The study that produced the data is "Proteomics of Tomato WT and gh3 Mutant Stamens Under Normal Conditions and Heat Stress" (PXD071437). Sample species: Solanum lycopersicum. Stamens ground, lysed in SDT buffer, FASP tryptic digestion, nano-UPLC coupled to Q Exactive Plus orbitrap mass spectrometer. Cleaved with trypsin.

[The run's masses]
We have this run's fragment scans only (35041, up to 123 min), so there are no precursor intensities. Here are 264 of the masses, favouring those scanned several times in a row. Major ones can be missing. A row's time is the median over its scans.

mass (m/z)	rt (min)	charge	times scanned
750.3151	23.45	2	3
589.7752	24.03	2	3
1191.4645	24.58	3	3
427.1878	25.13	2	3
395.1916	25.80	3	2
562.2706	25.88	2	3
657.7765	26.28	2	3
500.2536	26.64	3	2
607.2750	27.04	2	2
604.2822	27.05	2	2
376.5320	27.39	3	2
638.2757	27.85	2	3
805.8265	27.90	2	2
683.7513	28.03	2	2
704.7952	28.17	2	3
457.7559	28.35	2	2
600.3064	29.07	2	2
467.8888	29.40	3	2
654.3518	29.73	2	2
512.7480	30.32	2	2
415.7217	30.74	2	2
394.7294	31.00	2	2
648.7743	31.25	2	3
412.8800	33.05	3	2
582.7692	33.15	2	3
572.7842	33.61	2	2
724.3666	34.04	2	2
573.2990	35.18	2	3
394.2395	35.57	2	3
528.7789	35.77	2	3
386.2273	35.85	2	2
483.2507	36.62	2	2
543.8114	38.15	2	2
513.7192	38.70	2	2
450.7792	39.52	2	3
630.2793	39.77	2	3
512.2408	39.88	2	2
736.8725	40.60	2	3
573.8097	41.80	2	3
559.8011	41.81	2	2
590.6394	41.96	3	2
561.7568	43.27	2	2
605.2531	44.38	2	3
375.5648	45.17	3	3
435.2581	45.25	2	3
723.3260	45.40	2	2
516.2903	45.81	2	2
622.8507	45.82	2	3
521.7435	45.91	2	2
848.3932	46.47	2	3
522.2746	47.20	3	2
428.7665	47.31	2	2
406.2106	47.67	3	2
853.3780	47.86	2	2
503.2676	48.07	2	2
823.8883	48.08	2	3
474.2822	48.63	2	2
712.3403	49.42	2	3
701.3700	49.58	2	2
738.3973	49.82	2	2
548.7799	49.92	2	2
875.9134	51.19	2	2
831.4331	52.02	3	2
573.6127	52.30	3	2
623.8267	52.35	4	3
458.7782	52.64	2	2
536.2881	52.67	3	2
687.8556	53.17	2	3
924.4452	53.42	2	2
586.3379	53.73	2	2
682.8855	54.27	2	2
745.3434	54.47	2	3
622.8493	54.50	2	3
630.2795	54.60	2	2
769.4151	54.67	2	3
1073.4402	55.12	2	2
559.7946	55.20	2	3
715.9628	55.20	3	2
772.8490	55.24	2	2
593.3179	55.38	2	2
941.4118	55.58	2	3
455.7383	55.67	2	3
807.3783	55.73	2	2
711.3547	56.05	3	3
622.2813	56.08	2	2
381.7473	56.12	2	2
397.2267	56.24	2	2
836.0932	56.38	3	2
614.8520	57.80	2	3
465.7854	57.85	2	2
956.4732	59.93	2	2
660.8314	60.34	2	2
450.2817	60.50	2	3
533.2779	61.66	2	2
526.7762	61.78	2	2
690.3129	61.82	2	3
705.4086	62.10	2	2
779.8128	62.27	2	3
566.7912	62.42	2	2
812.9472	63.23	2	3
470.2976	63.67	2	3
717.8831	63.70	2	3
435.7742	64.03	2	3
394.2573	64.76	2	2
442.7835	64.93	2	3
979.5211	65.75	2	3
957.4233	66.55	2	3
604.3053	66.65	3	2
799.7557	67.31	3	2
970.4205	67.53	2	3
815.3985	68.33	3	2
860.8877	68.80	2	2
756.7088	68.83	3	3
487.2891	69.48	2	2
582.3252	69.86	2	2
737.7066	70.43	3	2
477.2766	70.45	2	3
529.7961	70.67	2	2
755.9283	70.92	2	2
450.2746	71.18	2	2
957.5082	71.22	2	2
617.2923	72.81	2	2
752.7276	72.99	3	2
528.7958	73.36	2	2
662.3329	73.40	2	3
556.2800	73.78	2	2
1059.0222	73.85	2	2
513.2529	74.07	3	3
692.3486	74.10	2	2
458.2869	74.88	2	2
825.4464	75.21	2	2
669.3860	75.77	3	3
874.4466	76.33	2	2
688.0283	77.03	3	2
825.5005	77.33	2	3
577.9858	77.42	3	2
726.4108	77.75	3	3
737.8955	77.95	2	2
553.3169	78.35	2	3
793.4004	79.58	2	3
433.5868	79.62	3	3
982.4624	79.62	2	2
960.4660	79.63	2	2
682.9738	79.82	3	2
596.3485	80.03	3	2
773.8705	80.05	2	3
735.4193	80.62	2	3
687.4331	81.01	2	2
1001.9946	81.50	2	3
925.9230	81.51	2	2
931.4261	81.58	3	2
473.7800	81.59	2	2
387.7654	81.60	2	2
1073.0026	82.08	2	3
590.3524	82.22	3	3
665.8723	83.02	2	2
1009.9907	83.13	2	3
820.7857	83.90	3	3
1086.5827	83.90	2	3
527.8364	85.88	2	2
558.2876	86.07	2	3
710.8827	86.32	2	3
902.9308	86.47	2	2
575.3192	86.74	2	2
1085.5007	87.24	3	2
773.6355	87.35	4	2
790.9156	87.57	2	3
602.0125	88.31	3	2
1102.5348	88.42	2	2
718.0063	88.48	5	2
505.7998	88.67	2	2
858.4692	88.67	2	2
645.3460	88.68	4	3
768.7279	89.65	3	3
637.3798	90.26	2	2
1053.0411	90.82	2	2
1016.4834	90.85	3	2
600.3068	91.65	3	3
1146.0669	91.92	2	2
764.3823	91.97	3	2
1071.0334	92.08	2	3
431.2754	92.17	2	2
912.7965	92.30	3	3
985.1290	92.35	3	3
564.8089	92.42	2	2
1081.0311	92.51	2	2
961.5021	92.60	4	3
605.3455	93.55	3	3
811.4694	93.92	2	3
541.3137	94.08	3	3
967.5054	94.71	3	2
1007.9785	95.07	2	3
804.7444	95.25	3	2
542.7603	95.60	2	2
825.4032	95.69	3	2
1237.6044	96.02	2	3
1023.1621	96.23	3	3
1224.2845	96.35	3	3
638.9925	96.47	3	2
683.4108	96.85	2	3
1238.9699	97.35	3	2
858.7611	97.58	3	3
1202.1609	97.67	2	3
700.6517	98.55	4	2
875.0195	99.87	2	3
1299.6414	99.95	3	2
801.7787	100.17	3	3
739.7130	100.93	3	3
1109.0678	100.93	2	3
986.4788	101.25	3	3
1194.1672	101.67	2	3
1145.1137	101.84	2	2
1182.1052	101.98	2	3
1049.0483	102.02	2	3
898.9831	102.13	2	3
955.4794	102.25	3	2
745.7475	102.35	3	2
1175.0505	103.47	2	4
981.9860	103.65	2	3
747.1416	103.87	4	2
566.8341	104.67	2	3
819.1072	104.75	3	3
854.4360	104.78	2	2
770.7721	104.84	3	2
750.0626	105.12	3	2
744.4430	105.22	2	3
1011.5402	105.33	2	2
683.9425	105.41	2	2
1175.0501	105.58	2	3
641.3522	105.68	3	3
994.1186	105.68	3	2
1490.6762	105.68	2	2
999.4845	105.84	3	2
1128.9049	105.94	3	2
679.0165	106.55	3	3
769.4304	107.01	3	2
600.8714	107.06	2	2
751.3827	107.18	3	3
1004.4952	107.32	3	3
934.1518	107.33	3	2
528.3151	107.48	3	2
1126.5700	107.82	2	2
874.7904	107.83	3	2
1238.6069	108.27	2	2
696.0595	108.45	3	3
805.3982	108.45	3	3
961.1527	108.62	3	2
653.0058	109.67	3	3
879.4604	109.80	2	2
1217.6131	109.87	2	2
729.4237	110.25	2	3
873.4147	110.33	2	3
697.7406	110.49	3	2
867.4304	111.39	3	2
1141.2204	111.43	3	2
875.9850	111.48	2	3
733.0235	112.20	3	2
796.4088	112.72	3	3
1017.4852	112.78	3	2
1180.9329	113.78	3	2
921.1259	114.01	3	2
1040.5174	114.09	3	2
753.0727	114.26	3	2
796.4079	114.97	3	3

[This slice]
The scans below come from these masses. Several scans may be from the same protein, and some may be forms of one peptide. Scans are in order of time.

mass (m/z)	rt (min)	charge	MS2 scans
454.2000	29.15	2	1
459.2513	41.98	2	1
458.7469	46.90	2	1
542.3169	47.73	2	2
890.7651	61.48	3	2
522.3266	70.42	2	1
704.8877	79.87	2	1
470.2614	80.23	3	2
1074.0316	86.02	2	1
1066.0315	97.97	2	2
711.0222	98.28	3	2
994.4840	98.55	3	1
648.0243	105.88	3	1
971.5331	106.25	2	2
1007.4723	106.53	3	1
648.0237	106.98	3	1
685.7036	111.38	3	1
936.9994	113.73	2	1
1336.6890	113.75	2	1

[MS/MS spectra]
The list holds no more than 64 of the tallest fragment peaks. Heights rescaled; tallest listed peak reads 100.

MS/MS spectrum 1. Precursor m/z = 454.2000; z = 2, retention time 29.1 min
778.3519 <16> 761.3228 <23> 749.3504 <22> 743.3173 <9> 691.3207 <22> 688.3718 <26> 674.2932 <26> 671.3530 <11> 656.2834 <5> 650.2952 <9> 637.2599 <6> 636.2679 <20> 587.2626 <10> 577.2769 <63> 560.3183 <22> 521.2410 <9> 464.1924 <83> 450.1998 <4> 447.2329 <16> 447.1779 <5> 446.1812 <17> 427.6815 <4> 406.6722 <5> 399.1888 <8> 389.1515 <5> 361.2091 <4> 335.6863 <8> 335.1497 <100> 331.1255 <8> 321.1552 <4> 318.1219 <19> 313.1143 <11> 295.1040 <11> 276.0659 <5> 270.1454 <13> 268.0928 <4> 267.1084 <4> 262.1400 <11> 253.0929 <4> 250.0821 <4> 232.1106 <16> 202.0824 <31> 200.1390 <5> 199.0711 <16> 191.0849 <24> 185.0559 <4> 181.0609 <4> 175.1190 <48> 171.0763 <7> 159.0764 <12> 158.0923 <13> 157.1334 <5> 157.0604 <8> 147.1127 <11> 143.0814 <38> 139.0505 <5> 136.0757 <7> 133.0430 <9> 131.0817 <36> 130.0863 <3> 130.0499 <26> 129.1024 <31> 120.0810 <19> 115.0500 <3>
Top hit: (+42.01)-SSNLEC(+57.02)R (confidence 0.99)
Labelled peaks:
ion	m/z
y1+	175.1190
y2+	335.1497
y3+	464.1924
y4+	577.2769
y5+	691.3207
y6+	778.3519
b1+	130.0499
b3+	331.1255
y1-NH3+	158.0923
y2-NH3+	318.1219
y3-H2O+	446.1812
y5-NH3+	674.2932
y6-NH3+	761.3228
b2-H2O+	199.0711
b3-H2O+	313.1143
int(SN)	202.0824
immonium C(cam)	133.0430

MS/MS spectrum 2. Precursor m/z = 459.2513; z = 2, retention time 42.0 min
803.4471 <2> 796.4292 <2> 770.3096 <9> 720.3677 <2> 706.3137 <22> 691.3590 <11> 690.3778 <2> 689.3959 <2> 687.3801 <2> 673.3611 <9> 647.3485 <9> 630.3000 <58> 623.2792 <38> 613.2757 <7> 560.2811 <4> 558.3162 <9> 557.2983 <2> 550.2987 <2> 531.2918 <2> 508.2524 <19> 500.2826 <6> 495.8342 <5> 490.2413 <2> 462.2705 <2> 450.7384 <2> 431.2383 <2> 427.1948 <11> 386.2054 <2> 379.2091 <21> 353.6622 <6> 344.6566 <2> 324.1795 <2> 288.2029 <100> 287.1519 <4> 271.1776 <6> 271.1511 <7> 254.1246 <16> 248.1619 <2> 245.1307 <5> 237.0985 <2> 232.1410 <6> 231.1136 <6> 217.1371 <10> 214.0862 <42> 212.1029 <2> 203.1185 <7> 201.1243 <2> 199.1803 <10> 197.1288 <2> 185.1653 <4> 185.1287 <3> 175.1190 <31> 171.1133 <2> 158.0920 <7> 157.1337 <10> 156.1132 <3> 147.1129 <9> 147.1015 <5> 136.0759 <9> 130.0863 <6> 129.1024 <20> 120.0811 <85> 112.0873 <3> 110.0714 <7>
Top hit: NRFPDLR (confidence 0.99)
Labelled peaks:
ion	m/z
y1+	175.1190
y2+	288.2029
y4+	500.2826
y5+	647.3485
y5++	324.1795
y6+	803.4471
b2+	271.1511
b5+	630.3000
y1-NH3+	158.0920
y2-NH3+	271.1776
y3-NH3+	386.2054
b2-NH3+	254.1246
b5-NH3+	613.2757
precursor-NH3++	450.7384
int(FP)	245.1307
immonium R-NH3	112.0873
immonium F	120.0811
Probably mixed in: FM(+15.99)DEFRG, charge 2, m/z 459.20; its peaks: y2+ 232.1410, y3+ 379.2091, y4+ 508.2524, y5+ 623.2792, y6+ 770.3096

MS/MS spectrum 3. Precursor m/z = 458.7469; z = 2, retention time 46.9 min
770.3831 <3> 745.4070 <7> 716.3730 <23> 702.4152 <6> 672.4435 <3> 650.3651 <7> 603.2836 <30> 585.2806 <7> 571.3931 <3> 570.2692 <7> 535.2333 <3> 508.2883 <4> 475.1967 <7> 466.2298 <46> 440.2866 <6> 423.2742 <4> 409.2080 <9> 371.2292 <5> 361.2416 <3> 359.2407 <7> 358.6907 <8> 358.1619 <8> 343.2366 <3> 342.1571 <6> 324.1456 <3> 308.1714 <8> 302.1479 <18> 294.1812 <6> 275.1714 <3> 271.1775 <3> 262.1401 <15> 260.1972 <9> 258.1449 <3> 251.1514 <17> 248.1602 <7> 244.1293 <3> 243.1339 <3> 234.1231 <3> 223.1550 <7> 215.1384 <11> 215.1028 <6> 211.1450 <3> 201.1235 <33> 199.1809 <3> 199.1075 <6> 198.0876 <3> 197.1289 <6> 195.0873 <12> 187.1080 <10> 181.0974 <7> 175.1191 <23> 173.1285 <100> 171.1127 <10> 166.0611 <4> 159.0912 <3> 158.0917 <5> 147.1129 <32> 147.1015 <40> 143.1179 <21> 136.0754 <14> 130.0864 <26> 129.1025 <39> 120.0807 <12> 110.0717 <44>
Top hit: SLLHGFDK (confidence 0.99)
Labelled peaks:
ion	m/z
y1+	147.1129
y2+	262.1401
y3+	409.2080
y4+	466.2298
y5+	603.2836
y5++	302.1479
y6+	716.3730
y6++	358.6907
b2+	201.1235
b5+	508.2883
b7+	770.3831
y1-H2O+	129.1025
y1-NH3+	130.0864
y2-H2O+	244.1293
y5-H2O+	585.2806
a2+	173.1285
int(HG)	195.0873
int(LH-CO)	223.1550
int(LH)	251.1514
int(LHG)	308.1714
int(HGF)	342.1571
immonium H	110.0717
immonium F	120.0807

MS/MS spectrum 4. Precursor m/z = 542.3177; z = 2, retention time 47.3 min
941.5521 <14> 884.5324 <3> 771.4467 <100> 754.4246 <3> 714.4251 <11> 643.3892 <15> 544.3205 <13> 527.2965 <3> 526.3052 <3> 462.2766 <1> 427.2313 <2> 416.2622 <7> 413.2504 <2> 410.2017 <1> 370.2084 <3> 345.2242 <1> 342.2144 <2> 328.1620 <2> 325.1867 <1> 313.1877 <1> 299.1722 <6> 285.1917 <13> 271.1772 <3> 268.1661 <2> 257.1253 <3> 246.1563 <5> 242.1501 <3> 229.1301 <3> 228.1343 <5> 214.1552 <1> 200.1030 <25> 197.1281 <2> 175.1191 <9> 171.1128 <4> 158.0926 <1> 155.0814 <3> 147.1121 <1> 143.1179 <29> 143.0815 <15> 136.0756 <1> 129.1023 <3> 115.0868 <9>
Top hit: AAGIGAVQAVAR (confidence 0.99)
Labelled peaks:
ion	m/z
y1+	175.1191
y2+	246.1563
y3+	345.2242
y4+	416.2622
y5+	544.3205
y6+	643.3892
y7+	714.4251
y8+	771.4467
y9+	884.5324
y10+	941.5521
b2+	143.0815
b3+	200.1030
b4+	313.1877
b5+	370.2084
y1-NH3+	158.0926
y2-NH3+	229.1301
y5-NH3+	527.2965
y8-NH3+	754.4246
a2+	115.0868
a4+	285.1917
a5+	342.2144
int(GI-CO)	143.1179
int(GI)	171.1128
int(VQ)	228.1343
int(AGI)	242.1501
int(AVQ)	299.1722

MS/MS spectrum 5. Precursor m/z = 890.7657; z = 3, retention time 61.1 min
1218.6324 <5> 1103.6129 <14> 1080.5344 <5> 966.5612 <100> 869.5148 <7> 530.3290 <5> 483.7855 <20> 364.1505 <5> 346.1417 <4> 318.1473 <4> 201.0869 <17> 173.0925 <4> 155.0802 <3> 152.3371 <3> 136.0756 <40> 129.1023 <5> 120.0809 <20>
Top hit: EAYFTASESTGGDTSSIPPEITGPKK (confidence 0.60)
Labelled peaks:
ion	m/z
y5+	530.3290
y8+	869.5148
y9+	966.5612
y9++	483.7855
y22++	1080.5344
b2+	201.0869
b3+	364.1505
y1-H2O+	129.1023
b3-H2O+	346.1417
a2+	173.0925
int(GP)	155.0802
immonium F	120.0809
immonium Y	136.0756

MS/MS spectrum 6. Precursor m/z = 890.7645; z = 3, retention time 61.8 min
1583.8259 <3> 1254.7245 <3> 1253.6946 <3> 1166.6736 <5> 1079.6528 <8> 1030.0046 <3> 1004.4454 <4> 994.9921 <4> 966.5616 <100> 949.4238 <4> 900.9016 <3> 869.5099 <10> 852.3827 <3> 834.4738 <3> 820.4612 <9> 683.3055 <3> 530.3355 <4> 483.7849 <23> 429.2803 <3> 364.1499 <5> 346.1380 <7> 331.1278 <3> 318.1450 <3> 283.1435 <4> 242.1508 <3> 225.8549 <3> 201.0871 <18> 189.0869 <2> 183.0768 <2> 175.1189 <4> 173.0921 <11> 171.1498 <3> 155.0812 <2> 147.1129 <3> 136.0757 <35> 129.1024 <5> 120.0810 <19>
Top hit: EAYFTASESTGGDTSSIPPEITGPKK (confidence 0.99)
Labelled peaks:
ion	m/z
y1+	147.1129
y4+	429.2803
y5+	530.3355
y8+	869.5099
y9+	966.5616
y9++	483.7849
y10+	1079.6528
y11+	1166.6736
y12+	1253.6946
y16+	1583.8259
y21++	1030.0046
b2+	201.0871
b3+	364.1499
b6+	683.3055
y1-H2O+	129.1024
b2-H2O+	183.0768
b3-H2O+	346.1380
a2+	173.0921
int(GP)	155.0812
int(ST)	189.0869
int(TGGD)	331.1278
immonium F	120.0810
immonium Y	136.0757

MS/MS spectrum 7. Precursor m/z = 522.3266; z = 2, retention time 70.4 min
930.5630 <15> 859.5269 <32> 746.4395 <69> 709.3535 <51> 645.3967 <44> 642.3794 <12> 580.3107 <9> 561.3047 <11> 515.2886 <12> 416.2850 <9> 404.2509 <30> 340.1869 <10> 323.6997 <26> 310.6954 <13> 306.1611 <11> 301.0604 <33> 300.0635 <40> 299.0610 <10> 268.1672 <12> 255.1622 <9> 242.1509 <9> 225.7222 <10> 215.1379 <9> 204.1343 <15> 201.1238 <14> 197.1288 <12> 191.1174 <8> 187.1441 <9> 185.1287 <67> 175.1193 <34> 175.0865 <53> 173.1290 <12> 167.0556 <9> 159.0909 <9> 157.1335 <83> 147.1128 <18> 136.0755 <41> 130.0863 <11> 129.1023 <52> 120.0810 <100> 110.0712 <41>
Top hit: LALTLQSLGK (confidence 0.99)
Labelled peaks:
ion	m/z
y1+	147.1128
y2+	204.1343
y4+	404.2509
y6+	645.3967
y7+	746.4395
y8+	859.5269
y9+	930.5630
b2+	185.1287
y1-H2O+	129.1023
y1-NH3+	130.0863
a2+	157.1335

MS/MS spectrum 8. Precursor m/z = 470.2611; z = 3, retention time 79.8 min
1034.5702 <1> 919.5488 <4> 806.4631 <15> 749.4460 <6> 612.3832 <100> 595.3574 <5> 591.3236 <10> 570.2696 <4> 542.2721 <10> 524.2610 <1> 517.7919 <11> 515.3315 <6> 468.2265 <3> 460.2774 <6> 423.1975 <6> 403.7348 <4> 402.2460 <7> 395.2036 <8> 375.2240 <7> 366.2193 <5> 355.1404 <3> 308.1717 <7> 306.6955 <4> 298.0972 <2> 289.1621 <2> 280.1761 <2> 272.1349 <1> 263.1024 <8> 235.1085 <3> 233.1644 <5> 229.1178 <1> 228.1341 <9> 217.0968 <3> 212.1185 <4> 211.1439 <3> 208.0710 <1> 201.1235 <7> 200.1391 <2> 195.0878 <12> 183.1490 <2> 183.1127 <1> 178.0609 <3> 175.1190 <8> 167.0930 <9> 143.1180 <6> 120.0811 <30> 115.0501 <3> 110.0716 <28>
Top hit: GGLFDLGHPLLNR (confidence 0.99)
Labelled peaks:
ion	m/z
y1+	175.1190
y2+	289.1621
y3+	402.2460
y4+	515.3315
y5+	612.3832
y5++	306.6955
y6+	749.4460
y6++	375.2240
y7+	806.4631
y7++	403.7348
y8+	919.5488
y8++	460.2774
y9+	1034.5702
y9++	517.7919
y10++	591.3236
b2+	115.0501
b3+	228.1341
y2-NH3+	272.1349
y5-NH3+	595.3574
a3+	200.1391
int(GH-CO)	167.0930
int(PL-CO)	183.1490
int(GH)	195.0878
int(DL-CO)	201.1235
int(PL)	211.1439
int(DL)	229.1178
int(FD-CO)	235.1085
int(FD)	263.1024
int(LGH)	308.1717
int(DLGH)	423.1975
immonium H	110.0716
immonium F	120.0811

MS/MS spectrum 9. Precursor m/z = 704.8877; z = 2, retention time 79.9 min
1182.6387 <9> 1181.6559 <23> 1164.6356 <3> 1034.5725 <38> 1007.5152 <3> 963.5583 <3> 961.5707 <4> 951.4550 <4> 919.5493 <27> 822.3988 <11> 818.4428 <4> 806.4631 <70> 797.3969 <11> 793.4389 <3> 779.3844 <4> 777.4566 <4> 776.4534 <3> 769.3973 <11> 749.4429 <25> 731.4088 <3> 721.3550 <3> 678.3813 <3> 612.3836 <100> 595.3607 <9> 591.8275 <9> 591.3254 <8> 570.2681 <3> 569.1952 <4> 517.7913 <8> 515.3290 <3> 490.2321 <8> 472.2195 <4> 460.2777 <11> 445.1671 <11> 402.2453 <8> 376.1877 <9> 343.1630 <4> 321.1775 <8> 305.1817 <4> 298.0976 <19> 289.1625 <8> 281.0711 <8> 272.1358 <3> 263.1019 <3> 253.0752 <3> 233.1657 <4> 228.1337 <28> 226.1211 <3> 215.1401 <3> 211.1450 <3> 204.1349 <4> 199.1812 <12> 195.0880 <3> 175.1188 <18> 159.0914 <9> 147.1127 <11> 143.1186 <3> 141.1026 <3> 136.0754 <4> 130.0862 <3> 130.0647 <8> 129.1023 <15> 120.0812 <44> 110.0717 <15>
Same neutral mass as scan 8, at another charge and at about the same time. The peaks in common include scan 8's y5+, y6+, y7+, y8+, y8++, y9+, y9++ and y10++.
Top hit: GGLFDLGHPLLNR (confidence 0.99)
Labelled peaks:
ion	m/z
y1+	175.1188
y2+	289.1625
y3+	402.2453
y4+	515.3290
y5+	612.3836
y6+	749.4429
y7+	806.4631
y8+	919.5493
y8++	460.2777
y9+	1034.5725
y9++	517.7913
y10+	1181.6559
y10++	591.3254
b3+	228.1337
b5+	490.2321
b8+	797.3969
y2-NH3+	272.1358
y5-NH3+	595.3607
b5-H2O+	472.2195
b8-H2O+	779.3844
a8+	769.3973
int(GH)	195.0880
int(PL)	211.1450
int(FD)	263.1019
int(LFD)	376.1877
immonium H	110.0717
immonium F	120.0812
y10++ iso1	591.8275

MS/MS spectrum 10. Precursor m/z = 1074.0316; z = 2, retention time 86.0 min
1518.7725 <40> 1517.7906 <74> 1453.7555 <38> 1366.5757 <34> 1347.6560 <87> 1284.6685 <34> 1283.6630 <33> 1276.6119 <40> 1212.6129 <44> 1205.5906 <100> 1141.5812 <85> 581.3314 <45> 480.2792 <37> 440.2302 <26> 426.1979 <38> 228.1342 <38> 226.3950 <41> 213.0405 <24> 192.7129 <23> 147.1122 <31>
Top hit: ESVQWGLAAGM(+15.99)YSGLTYGLK (confidence 0.90)
Labelled peaks:
ion	m/z
y1+	147.1122
y4+	480.2792
y5+	581.3314
y11+	1205.5906
y12+	1276.6119
y13+	1347.6560
y15+	1517.7906
y11-CH4SO+	1141.5812
y12-CH4SO+	1212.6129
y13-CH4SO+	1283.6630
y15-CH4SO+	1453.7555
b4-H2O+	426.1979
int(VQ)	228.1342
y13-CH4SO+ iso1	1284.6685

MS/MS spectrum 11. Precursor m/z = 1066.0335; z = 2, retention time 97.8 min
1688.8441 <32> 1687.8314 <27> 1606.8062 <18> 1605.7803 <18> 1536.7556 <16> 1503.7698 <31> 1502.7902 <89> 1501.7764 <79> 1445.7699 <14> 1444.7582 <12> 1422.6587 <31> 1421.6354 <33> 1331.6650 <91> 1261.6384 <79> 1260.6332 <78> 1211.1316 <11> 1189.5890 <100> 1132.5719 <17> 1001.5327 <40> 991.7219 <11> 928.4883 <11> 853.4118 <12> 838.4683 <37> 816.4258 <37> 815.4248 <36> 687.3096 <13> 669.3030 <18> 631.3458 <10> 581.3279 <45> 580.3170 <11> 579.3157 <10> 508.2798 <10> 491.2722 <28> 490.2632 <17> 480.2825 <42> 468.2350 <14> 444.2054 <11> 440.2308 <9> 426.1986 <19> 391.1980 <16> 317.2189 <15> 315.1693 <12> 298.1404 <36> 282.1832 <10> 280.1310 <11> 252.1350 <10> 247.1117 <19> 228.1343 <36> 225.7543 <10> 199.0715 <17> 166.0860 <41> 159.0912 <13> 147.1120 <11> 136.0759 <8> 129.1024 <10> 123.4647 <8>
Against scan 10, this peptide measures about 16.00 Da lighter. Recurring here: scan 10's y1+, y4+ and y5+. Shifted by that mass: scan 10's y11+ to 1189.5890, y12+ to 1260.6332, y13+ to 1331.6650, y15+ to 1501.7764.
Top hit: ESVQWGLAAGMYSGLTYGLK (confidence 0.99)
Labelled peaks:
ion	m/z
y1+	147.1120
y3+	317.2189
y4+	480.2825
y5+	581.3279
y8+	838.4683
y9+	1001.5327
y10+	1132.5719
y11+	1189.5890
y12+	1260.6332
y13+	1331.6650
y14+	1444.7582
y15+	1501.7764
y16+	1687.8314
b4+	444.2054
b6+	687.3096
y1-H2O+	129.1024
b2-H2O+	199.0715
b3-H2O+	298.1404
b4-H2O+	426.1986
b6-H2O+	669.3030
b8-H2O+	853.4118
int(VQ)	228.1343
int(SVQ)	315.1693
immonium Y	136.0759
immonium W	159.0912
y12+ iso1	1261.6384
y14+ iso1	1445.7699
y15+ iso1	1502.7902
y16+ iso1	1688.8441

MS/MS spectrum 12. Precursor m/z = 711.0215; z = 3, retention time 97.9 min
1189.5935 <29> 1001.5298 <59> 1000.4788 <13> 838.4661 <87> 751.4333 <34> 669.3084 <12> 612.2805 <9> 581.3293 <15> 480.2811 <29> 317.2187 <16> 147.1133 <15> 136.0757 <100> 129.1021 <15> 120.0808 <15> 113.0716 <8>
The same neutral mass as scan 11, at another charge and at about the same time. Recurring here: that scan's y1+, y3+, y4+, y5+, y8+, y9+ and y11+.
Top hit: ESVQWGLAAGMYSGLTYGLK (confidence 0.90)
Labelled peaks:
ion	m/z
y1+	147.1133
y3+	317.2187
y4+	480.2811
y5+	581.3293
y7+	751.4333
y8+	838.4661
y9+	1001.5298
y11+	1189.5935
y1-H2O+	129.1021
b5-H2O+	612.2805
immonium Y	136.0757

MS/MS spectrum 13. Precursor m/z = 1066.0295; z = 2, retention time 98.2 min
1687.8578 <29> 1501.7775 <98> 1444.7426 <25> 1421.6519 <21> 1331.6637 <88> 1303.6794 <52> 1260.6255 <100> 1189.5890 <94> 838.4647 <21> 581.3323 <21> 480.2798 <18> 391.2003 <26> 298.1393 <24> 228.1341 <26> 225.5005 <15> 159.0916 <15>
Same neutral mass as scan 12, in a different charge state and at about the same time. Recurring here: scan 12's y4+, y5+, y8+ and y11+.
Top hit: ESVQWGLAAGMYSGLTYGLK (confidence 0.90)
Labelled peaks:
ion	m/z
y4+	480.2798
y5+	581.3323
y8+	838.4647
y11+	1189.5890
y12+	1260.6255
y13+	1331.6637
y14+	1444.7426
y15+	1501.7775
y16+	1687.8578
b3-H2O+	298.1393
int(VQ)	228.1341
immonium W	159.0916

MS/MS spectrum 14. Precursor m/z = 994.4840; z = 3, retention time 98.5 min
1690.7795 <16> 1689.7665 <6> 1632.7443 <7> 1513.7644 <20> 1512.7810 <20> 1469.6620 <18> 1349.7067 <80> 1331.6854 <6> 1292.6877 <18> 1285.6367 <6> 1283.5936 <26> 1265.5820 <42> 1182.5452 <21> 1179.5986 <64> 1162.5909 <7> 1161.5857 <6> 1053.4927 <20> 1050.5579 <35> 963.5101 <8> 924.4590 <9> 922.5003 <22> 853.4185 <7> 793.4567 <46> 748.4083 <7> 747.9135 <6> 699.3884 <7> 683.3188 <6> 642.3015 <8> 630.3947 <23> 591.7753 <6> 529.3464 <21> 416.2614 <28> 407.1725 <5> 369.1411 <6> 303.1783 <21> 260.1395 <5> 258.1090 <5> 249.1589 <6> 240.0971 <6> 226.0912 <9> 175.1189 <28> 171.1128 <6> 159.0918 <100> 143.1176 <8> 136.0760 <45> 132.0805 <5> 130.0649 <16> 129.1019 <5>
Top hit: VFSHPDVAAEETWYGIEQEYTLLQR (confidence 0.99)
Labelled peaks:
ion	m/z
y1+	175.1189
y2+	303.1783
y3+	416.2614
y4+	529.3464
y5+	630.3947
y6+	793.4567
y7+	922.5003
y8+	1050.5579
y9+	1179.5986
y10+	1292.6877
y11+	1349.7067
y12+	1512.7810
b6+	683.3188
b8+	853.4185
b9+	924.4590
b10+	1053.4927
b11+	1182.5452
b11++	591.7753
b12+	1283.5936
b12++	642.3015
b13+	1469.6620
b14+	1632.7443
b15+	1689.7665
y9-H2O+	1161.5857
y11-H2O+	1331.6854
b12-H2O+	1265.5820
int(VA-CO)	143.1176
int(VA)	171.1128
int(EQ-H2O)	240.0971
int(EQ)	258.1090
int(WYG)	407.1725
immonium Y	136.0760
immonium W	159.0918
y9-H2O+ iso1	1162.5909

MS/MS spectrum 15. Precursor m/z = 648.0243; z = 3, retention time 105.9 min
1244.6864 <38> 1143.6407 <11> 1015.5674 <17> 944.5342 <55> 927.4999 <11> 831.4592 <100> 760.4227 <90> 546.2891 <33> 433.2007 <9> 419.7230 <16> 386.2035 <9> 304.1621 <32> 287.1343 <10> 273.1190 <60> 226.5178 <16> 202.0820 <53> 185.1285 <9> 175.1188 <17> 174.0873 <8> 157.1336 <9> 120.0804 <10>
Top hit: NSALAGAITGAALALTLEER (confidence 0.99)
Labelled peaks:
ion	m/z
y1+	175.1188
y2+	304.1621
y3+	433.2007
y4+	546.2891
y6+	760.4227
y7+	831.4592
y8+	944.5342
y9+	1015.5674
y11+	1143.6407
y12+	1244.6864
b2+	202.0820
b3+	273.1190
b4+	386.2035
b11+	927.4999
y2-NH3+	287.1343
a2+	174.0873
int(AL-CO)	157.1336
int(AL)	185.1285

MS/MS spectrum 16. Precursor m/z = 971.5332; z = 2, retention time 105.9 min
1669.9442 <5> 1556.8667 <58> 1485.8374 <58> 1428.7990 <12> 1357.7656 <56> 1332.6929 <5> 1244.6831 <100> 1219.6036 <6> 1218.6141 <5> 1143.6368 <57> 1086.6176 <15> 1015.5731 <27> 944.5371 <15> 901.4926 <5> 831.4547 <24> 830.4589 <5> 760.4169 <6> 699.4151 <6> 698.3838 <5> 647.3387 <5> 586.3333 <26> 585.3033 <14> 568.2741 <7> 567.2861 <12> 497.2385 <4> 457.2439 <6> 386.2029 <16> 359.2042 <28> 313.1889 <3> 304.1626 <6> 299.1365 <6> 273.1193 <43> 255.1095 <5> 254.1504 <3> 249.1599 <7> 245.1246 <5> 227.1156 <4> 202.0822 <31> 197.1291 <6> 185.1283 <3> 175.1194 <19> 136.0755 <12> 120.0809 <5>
The same neutral mass as scan 15, in a different charge state and at about the same time. Recurring here: scan 15's y1+, y2+, y6+, y7+, y8+, y9+, y11+ and y12+.
Top hit: NSALAGAITGAALALTLEER (confidence 0.99)
Labelled peaks:
ion	m/z
y1+	175.1194
y2+	304.1626
y5+	647.3387
y6+	760.4169
y7+	831.4547
y8+	944.5371
y9+	1015.5731
y10+	1086.6176
y11+	1143.6368
y12+	1244.6831
y13+	1357.7656
y14+	1428.7990
y15+	1485.8374
y16+	1556.8667
y17+	1669.9442
b2+	202.0822
b3+	273.1193
b4+	386.2029
b5+	457.2439
b7+	585.3033
b8+	698.3838
b3-H2O+	255.1095
b6-NH3+	497.2385
b7-H2O+	567.2861
b7-NH3+	568.2741
a3+	245.1246
int(AL)	185.1283
int(ALAG)	313.1889
Probably mixed in: YIPSNTFSYYDQVLDTTAMLGAVPSR, charge 3, m/z 970.47; its peaks: y3+ 359.2042, y6+ 586.3333, y7+ 699.4151, y8+ 830.4589, y9+ 901.4926, y12+ 1218.6141

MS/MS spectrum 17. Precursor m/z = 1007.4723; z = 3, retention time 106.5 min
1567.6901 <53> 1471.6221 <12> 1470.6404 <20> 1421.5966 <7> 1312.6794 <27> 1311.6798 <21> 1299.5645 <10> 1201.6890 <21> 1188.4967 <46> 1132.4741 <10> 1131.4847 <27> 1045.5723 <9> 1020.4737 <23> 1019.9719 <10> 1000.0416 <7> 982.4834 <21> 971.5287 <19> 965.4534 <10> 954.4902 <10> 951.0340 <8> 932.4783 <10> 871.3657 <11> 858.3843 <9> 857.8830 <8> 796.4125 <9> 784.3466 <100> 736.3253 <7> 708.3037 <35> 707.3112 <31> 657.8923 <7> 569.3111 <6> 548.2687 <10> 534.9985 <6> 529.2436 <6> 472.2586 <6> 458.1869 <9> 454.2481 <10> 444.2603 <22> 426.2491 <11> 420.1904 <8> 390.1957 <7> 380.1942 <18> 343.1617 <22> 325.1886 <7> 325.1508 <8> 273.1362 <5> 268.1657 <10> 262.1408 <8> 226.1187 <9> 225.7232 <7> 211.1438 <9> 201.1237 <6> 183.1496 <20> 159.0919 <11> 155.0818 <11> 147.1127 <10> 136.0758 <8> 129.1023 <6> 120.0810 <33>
Top hit: EVNWPLGWPIGGFPGPQGPYYC(+57.02)GTGADK (confidence 0.99)
Labelled peaks:
ion	m/z
y1+	147.1127
y2+	262.1408
y4+	390.1957
y6+	548.2687
y7+	708.3037
y8+	871.3657
y10+	1131.4847
y11+	1188.4967
y13++	707.3112
y14+	1470.6404
y15+	1567.6901
y15++	784.3466
y16++	857.8830
y20++	1019.9719
b3+	343.1617
b4+	529.2436
b7+	796.4125
b8+	982.4834
y1-H2O+	129.1023
b3-H2O+	325.1508
b8-NH3+	965.4534
a2+	201.1237
a8+	954.4902
int(PG)	155.0818
int(PL-CO)	183.1496
int(PL)	211.1438
int(PQ)	226.1187
int(PLG)	268.1657
int(PIGG)	325.1886
int(PGPQ)	380.1942
int(WPLG)	454.2481
int(PIGGF)	472.2586
int(PIGGFP)	569.3111
immonium F	120.0810
immonium Y	136.0758
immonium W	159.0919
y16++ iso1	858.3843
y20++ iso1	1020.4737

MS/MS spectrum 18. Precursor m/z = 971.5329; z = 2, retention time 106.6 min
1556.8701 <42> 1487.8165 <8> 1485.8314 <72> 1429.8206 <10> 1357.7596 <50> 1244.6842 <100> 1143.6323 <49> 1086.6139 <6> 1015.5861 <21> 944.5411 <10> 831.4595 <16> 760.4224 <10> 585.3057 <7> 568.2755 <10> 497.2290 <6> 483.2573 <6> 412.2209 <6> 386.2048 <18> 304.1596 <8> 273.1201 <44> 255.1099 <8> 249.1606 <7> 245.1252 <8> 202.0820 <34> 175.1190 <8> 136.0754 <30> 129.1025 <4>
Same neutral mass as scan 15, in a different charge state. The peaks in common include that scan's y1+, y2+, y6+, y7+, y8+, y9+, y11+ and y12+.
Top hit: NSALAGAITGAALALTLEER (confidence 0.99)
Labelled peaks:
ion	m/z
y1+	175.1190
y2+	304.1596
y6+	760.4224
y7+	831.4595
y8+	944.5411
y9+	1015.5861
y10+	1086.6139
y11+	1143.6323
y12+	1244.6842
y13+	1357.7596
y15+	1485.8314
y16+	1556.8701
b2+	202.0820
b3+	273.1201
b4+	386.2048
b7+	585.3057
b3-H2O+	255.1099
b6-NH3+	497.2290
b7-NH3+	568.2755
a3+	245.1252

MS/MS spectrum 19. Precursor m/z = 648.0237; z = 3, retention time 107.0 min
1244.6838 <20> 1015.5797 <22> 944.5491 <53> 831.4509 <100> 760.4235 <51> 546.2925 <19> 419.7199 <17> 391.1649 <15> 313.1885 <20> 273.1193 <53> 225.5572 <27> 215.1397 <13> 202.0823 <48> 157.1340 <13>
The same precursor as scan 15. Shared peaks include that scan's b2+, b3+, y4+, y6+, y7+, y8+, y9+ and y12+.
Top hit: NSALAGAITGAALALTLEER (confidence 0.90)
Labelled peaks:
ion	m/z
y4+	546.2925
y6+	760.4235
y7+	831.4509
y8+	944.5491
y9+	1015.5797
y12+	1244.6838
b2+	202.0823
b3+	273.1193
int(IT)	215.1397
int(ALAG)	313.1885

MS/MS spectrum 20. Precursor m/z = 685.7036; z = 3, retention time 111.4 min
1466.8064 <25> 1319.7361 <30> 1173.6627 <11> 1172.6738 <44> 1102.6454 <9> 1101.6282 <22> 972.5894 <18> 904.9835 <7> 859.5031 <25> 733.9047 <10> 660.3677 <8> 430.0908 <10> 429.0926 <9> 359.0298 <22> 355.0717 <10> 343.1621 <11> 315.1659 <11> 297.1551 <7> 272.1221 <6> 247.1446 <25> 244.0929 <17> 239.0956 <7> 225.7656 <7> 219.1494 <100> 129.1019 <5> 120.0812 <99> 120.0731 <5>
Top hit: unknown

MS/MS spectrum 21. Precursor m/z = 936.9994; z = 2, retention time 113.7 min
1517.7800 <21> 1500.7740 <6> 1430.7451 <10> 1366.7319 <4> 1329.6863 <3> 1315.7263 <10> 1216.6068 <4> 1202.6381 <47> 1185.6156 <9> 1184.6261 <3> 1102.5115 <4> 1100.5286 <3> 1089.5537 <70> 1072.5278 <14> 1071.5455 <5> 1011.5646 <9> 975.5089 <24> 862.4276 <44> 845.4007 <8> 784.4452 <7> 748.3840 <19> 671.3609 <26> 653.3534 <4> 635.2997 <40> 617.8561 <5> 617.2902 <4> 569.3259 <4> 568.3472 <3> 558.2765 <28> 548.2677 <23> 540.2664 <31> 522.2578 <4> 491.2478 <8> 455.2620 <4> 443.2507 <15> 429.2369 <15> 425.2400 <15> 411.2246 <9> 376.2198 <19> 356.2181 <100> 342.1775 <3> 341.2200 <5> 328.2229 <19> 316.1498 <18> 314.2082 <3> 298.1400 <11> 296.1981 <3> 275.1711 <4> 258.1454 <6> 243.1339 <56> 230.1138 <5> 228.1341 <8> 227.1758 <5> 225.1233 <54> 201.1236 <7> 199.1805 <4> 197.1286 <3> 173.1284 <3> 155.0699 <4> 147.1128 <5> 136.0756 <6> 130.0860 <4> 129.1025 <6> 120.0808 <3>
Top hit: (+42.01)-SLLSDLINLNLSGDTQK (confidence 0.99)
Labelled peaks:
ion	m/z
y1+	147.1128
y2+	275.1711
y3+	376.2198
y4+	491.2478
y5+	548.2677
y6+	635.2997
y7+	748.3840
y8+	862.4276
y9+	975.5089
y10+	1089.5537
y11+	1202.6381
y12+	1315.7263
y13+	1430.7451
y14+	1517.7800
b2+	243.1339
b3+	356.2181
b4+	443.2507
b5+	558.2765
b6+	671.3609
b7+	784.4452
b9+	1011.5646
y1-H2O+	129.1025
y1-NH3+	130.0860
y2-NH3+	258.1454
y6-H2O+	617.2902
y8-NH3+	845.4007
y10-H2O+	1071.5455
y10-NH3+	1072.5278
y11-H2O+	1184.6261
y11-NH3+	1185.6156
b2-H2O+	225.1233
b4-H2O+	425.2400
b5-H2O+	540.2664
b6-H2O+	653.3534
a3+	328.2229
int(LS-CO)	173.1284
int(LL-CO)	199.1805
int(LS)	201.1236
int(LL)	227.1758
int(IN)	228.1341
int(TQ)	230.1138
int(LLS-H2O)	296.1981
int(LSD-H2O)	298.1400
int(LLS)	314.2082
int(LSD)	316.1498
int(LIN)	341.2200
int(NLN)	342.1775
int(LLSD)	429.2369
int(INLN)	455.2620

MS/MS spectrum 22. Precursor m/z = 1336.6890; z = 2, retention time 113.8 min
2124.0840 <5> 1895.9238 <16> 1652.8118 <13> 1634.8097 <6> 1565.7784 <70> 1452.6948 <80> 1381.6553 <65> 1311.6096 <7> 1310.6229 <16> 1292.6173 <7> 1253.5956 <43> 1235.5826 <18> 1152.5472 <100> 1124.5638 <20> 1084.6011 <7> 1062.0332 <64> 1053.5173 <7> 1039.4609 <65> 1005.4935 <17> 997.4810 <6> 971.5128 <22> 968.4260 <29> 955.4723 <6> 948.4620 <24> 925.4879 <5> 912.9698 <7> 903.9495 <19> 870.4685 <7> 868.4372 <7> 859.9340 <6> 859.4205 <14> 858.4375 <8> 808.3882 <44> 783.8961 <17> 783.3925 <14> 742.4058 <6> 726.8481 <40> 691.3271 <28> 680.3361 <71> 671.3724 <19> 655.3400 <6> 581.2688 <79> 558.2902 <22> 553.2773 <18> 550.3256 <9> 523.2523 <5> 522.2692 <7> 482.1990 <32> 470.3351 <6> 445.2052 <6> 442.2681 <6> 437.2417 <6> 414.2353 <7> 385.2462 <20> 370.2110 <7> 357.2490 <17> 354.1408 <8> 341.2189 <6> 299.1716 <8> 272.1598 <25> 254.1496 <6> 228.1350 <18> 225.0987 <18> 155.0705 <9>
Top hit: SHEQVVQC(+57.02)AITGAAISTAANLLTGIF (confidence 0.99)
Labelled peaks:
ion	m/z
y4+	437.2417
y5+	550.3256
b2+	225.0987
b3+	354.1408
b4+	482.1990
b5+	581.2688
b6+	680.3361
b7+	808.3882
b8+	968.4260
b9+	1039.4609
b10+	1152.5472
b11+	1253.5956
b12+	1310.6229
b13+	1381.6553
b13++	691.3271
b14+	1452.6948
b14++	726.8481
b15+	1565.7784
b15++	783.3925
b16+	1652.8118
b19+	1895.9238
b19++	948.4620
b20++	1005.4935
b21++	1062.0332
b11-H2O+	1235.5826
b12-H2O+	1292.6173
b16-H2O+	1634.8097
b17-H2O++	868.4372
b18-H2O++	903.9495
b21-NH3++	1053.5173
a5+	553.2773
int(QV)	228.1350
int(ITG-H2O)	254.1496
int(ITG)	272.1598
int(ANL)	299.1716
int(NLL)	341.2189
int(AANL)	370.2110
int(LLTG)	385.2462
int(NLLT)	442.2681
b15++ iso1	783.8961

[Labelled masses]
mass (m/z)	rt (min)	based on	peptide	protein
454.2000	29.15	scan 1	(+42.01)-SSNLEC(+57.02)R	Uncharacterized protein (A0A3Q7EF07)
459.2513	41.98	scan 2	NRFPDLR	Uncharacterized protein (A0A3Q7EF07)
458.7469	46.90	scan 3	SLLHGFDK	Uncharacterized protein (A0A3Q7EF07)
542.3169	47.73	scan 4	AAGIGAVQAVAR	Uncharacterized protein (A0A3Q7EF07)
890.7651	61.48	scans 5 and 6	EAYFTASESTGGDTSSIPPEITGPKK	Uncharacterized protein (A0A3Q7EF07)
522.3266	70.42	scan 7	LALTLQSLGK	glutamine synthetase (A0A3Q7IRF8)
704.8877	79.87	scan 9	GGLFDLGHPLLNR	Uncharacterized protein (A0A3Q7EF07)
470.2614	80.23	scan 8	GGLFDLGHPLLNR	Uncharacterized protein (A0A3Q7EF07)
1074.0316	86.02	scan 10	ESVQWGLAAGM(+15.99)YSGLTYGLK	Uncharacterized protein (A0A3Q7EF07)
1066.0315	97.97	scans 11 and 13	ESVQWGLAAGMYSGLTYGLK	Uncharacterized protein (A0A3Q7EF07)
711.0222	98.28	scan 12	ESVQWGLAAGMYSGLTYGLK	Uncharacterized protein (A0A3Q7EF07)
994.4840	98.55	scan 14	VFSHPDVAAEETWYGIEQEYTLLQR	glutamine synthetase (A0A3Q7IRF8)
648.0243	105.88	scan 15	NSALAGAITGAALALTLEER	Uncharacterized protein (A0A3Q7EF07)
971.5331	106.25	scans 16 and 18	NSALAGAITGAALALTLEER	Uncharacterized protein (A0A3Q7EF07)
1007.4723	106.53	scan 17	EVNWPLGWPIGGFPGPQGPYYC(+57.02)GTGADK	glutamine synthetase (A0A3Q7IRF8)
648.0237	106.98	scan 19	NSALAGAITGAALALTLEER	Uncharacterized protein (A0A3Q7EF07)
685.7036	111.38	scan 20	unlabelled	-
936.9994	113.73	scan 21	(+42.01)-SLLSDLINLNLSGDTQK	glutamine synthetase (A0A3Q7IRF8)
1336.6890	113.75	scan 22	SHEQVVQC(+57.02)AITGAAISTAANLLTGIF	Uncharacterized protein (A0A3Q7EF07)

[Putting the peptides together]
- Scans 1, 2, 3, 4, 6, 8, 9, 10, 11, 12, 13, 15, 16, 18, 19 and 22: 9 peptides of Uncharacterized protein (LOC101260856, A0A3Q7EF07). These scans cover residues 2-29, 37-81, 99-118 and 128-173 of its 173 residues. Scan 5 may belong here too.
- Scans 7, 14, 17 and 21: 4 peptides of glutamine synthetase (A0A3Q7IRF8). These scans cover residues 2-18, 93-145 and 641-650 of its 859 residues.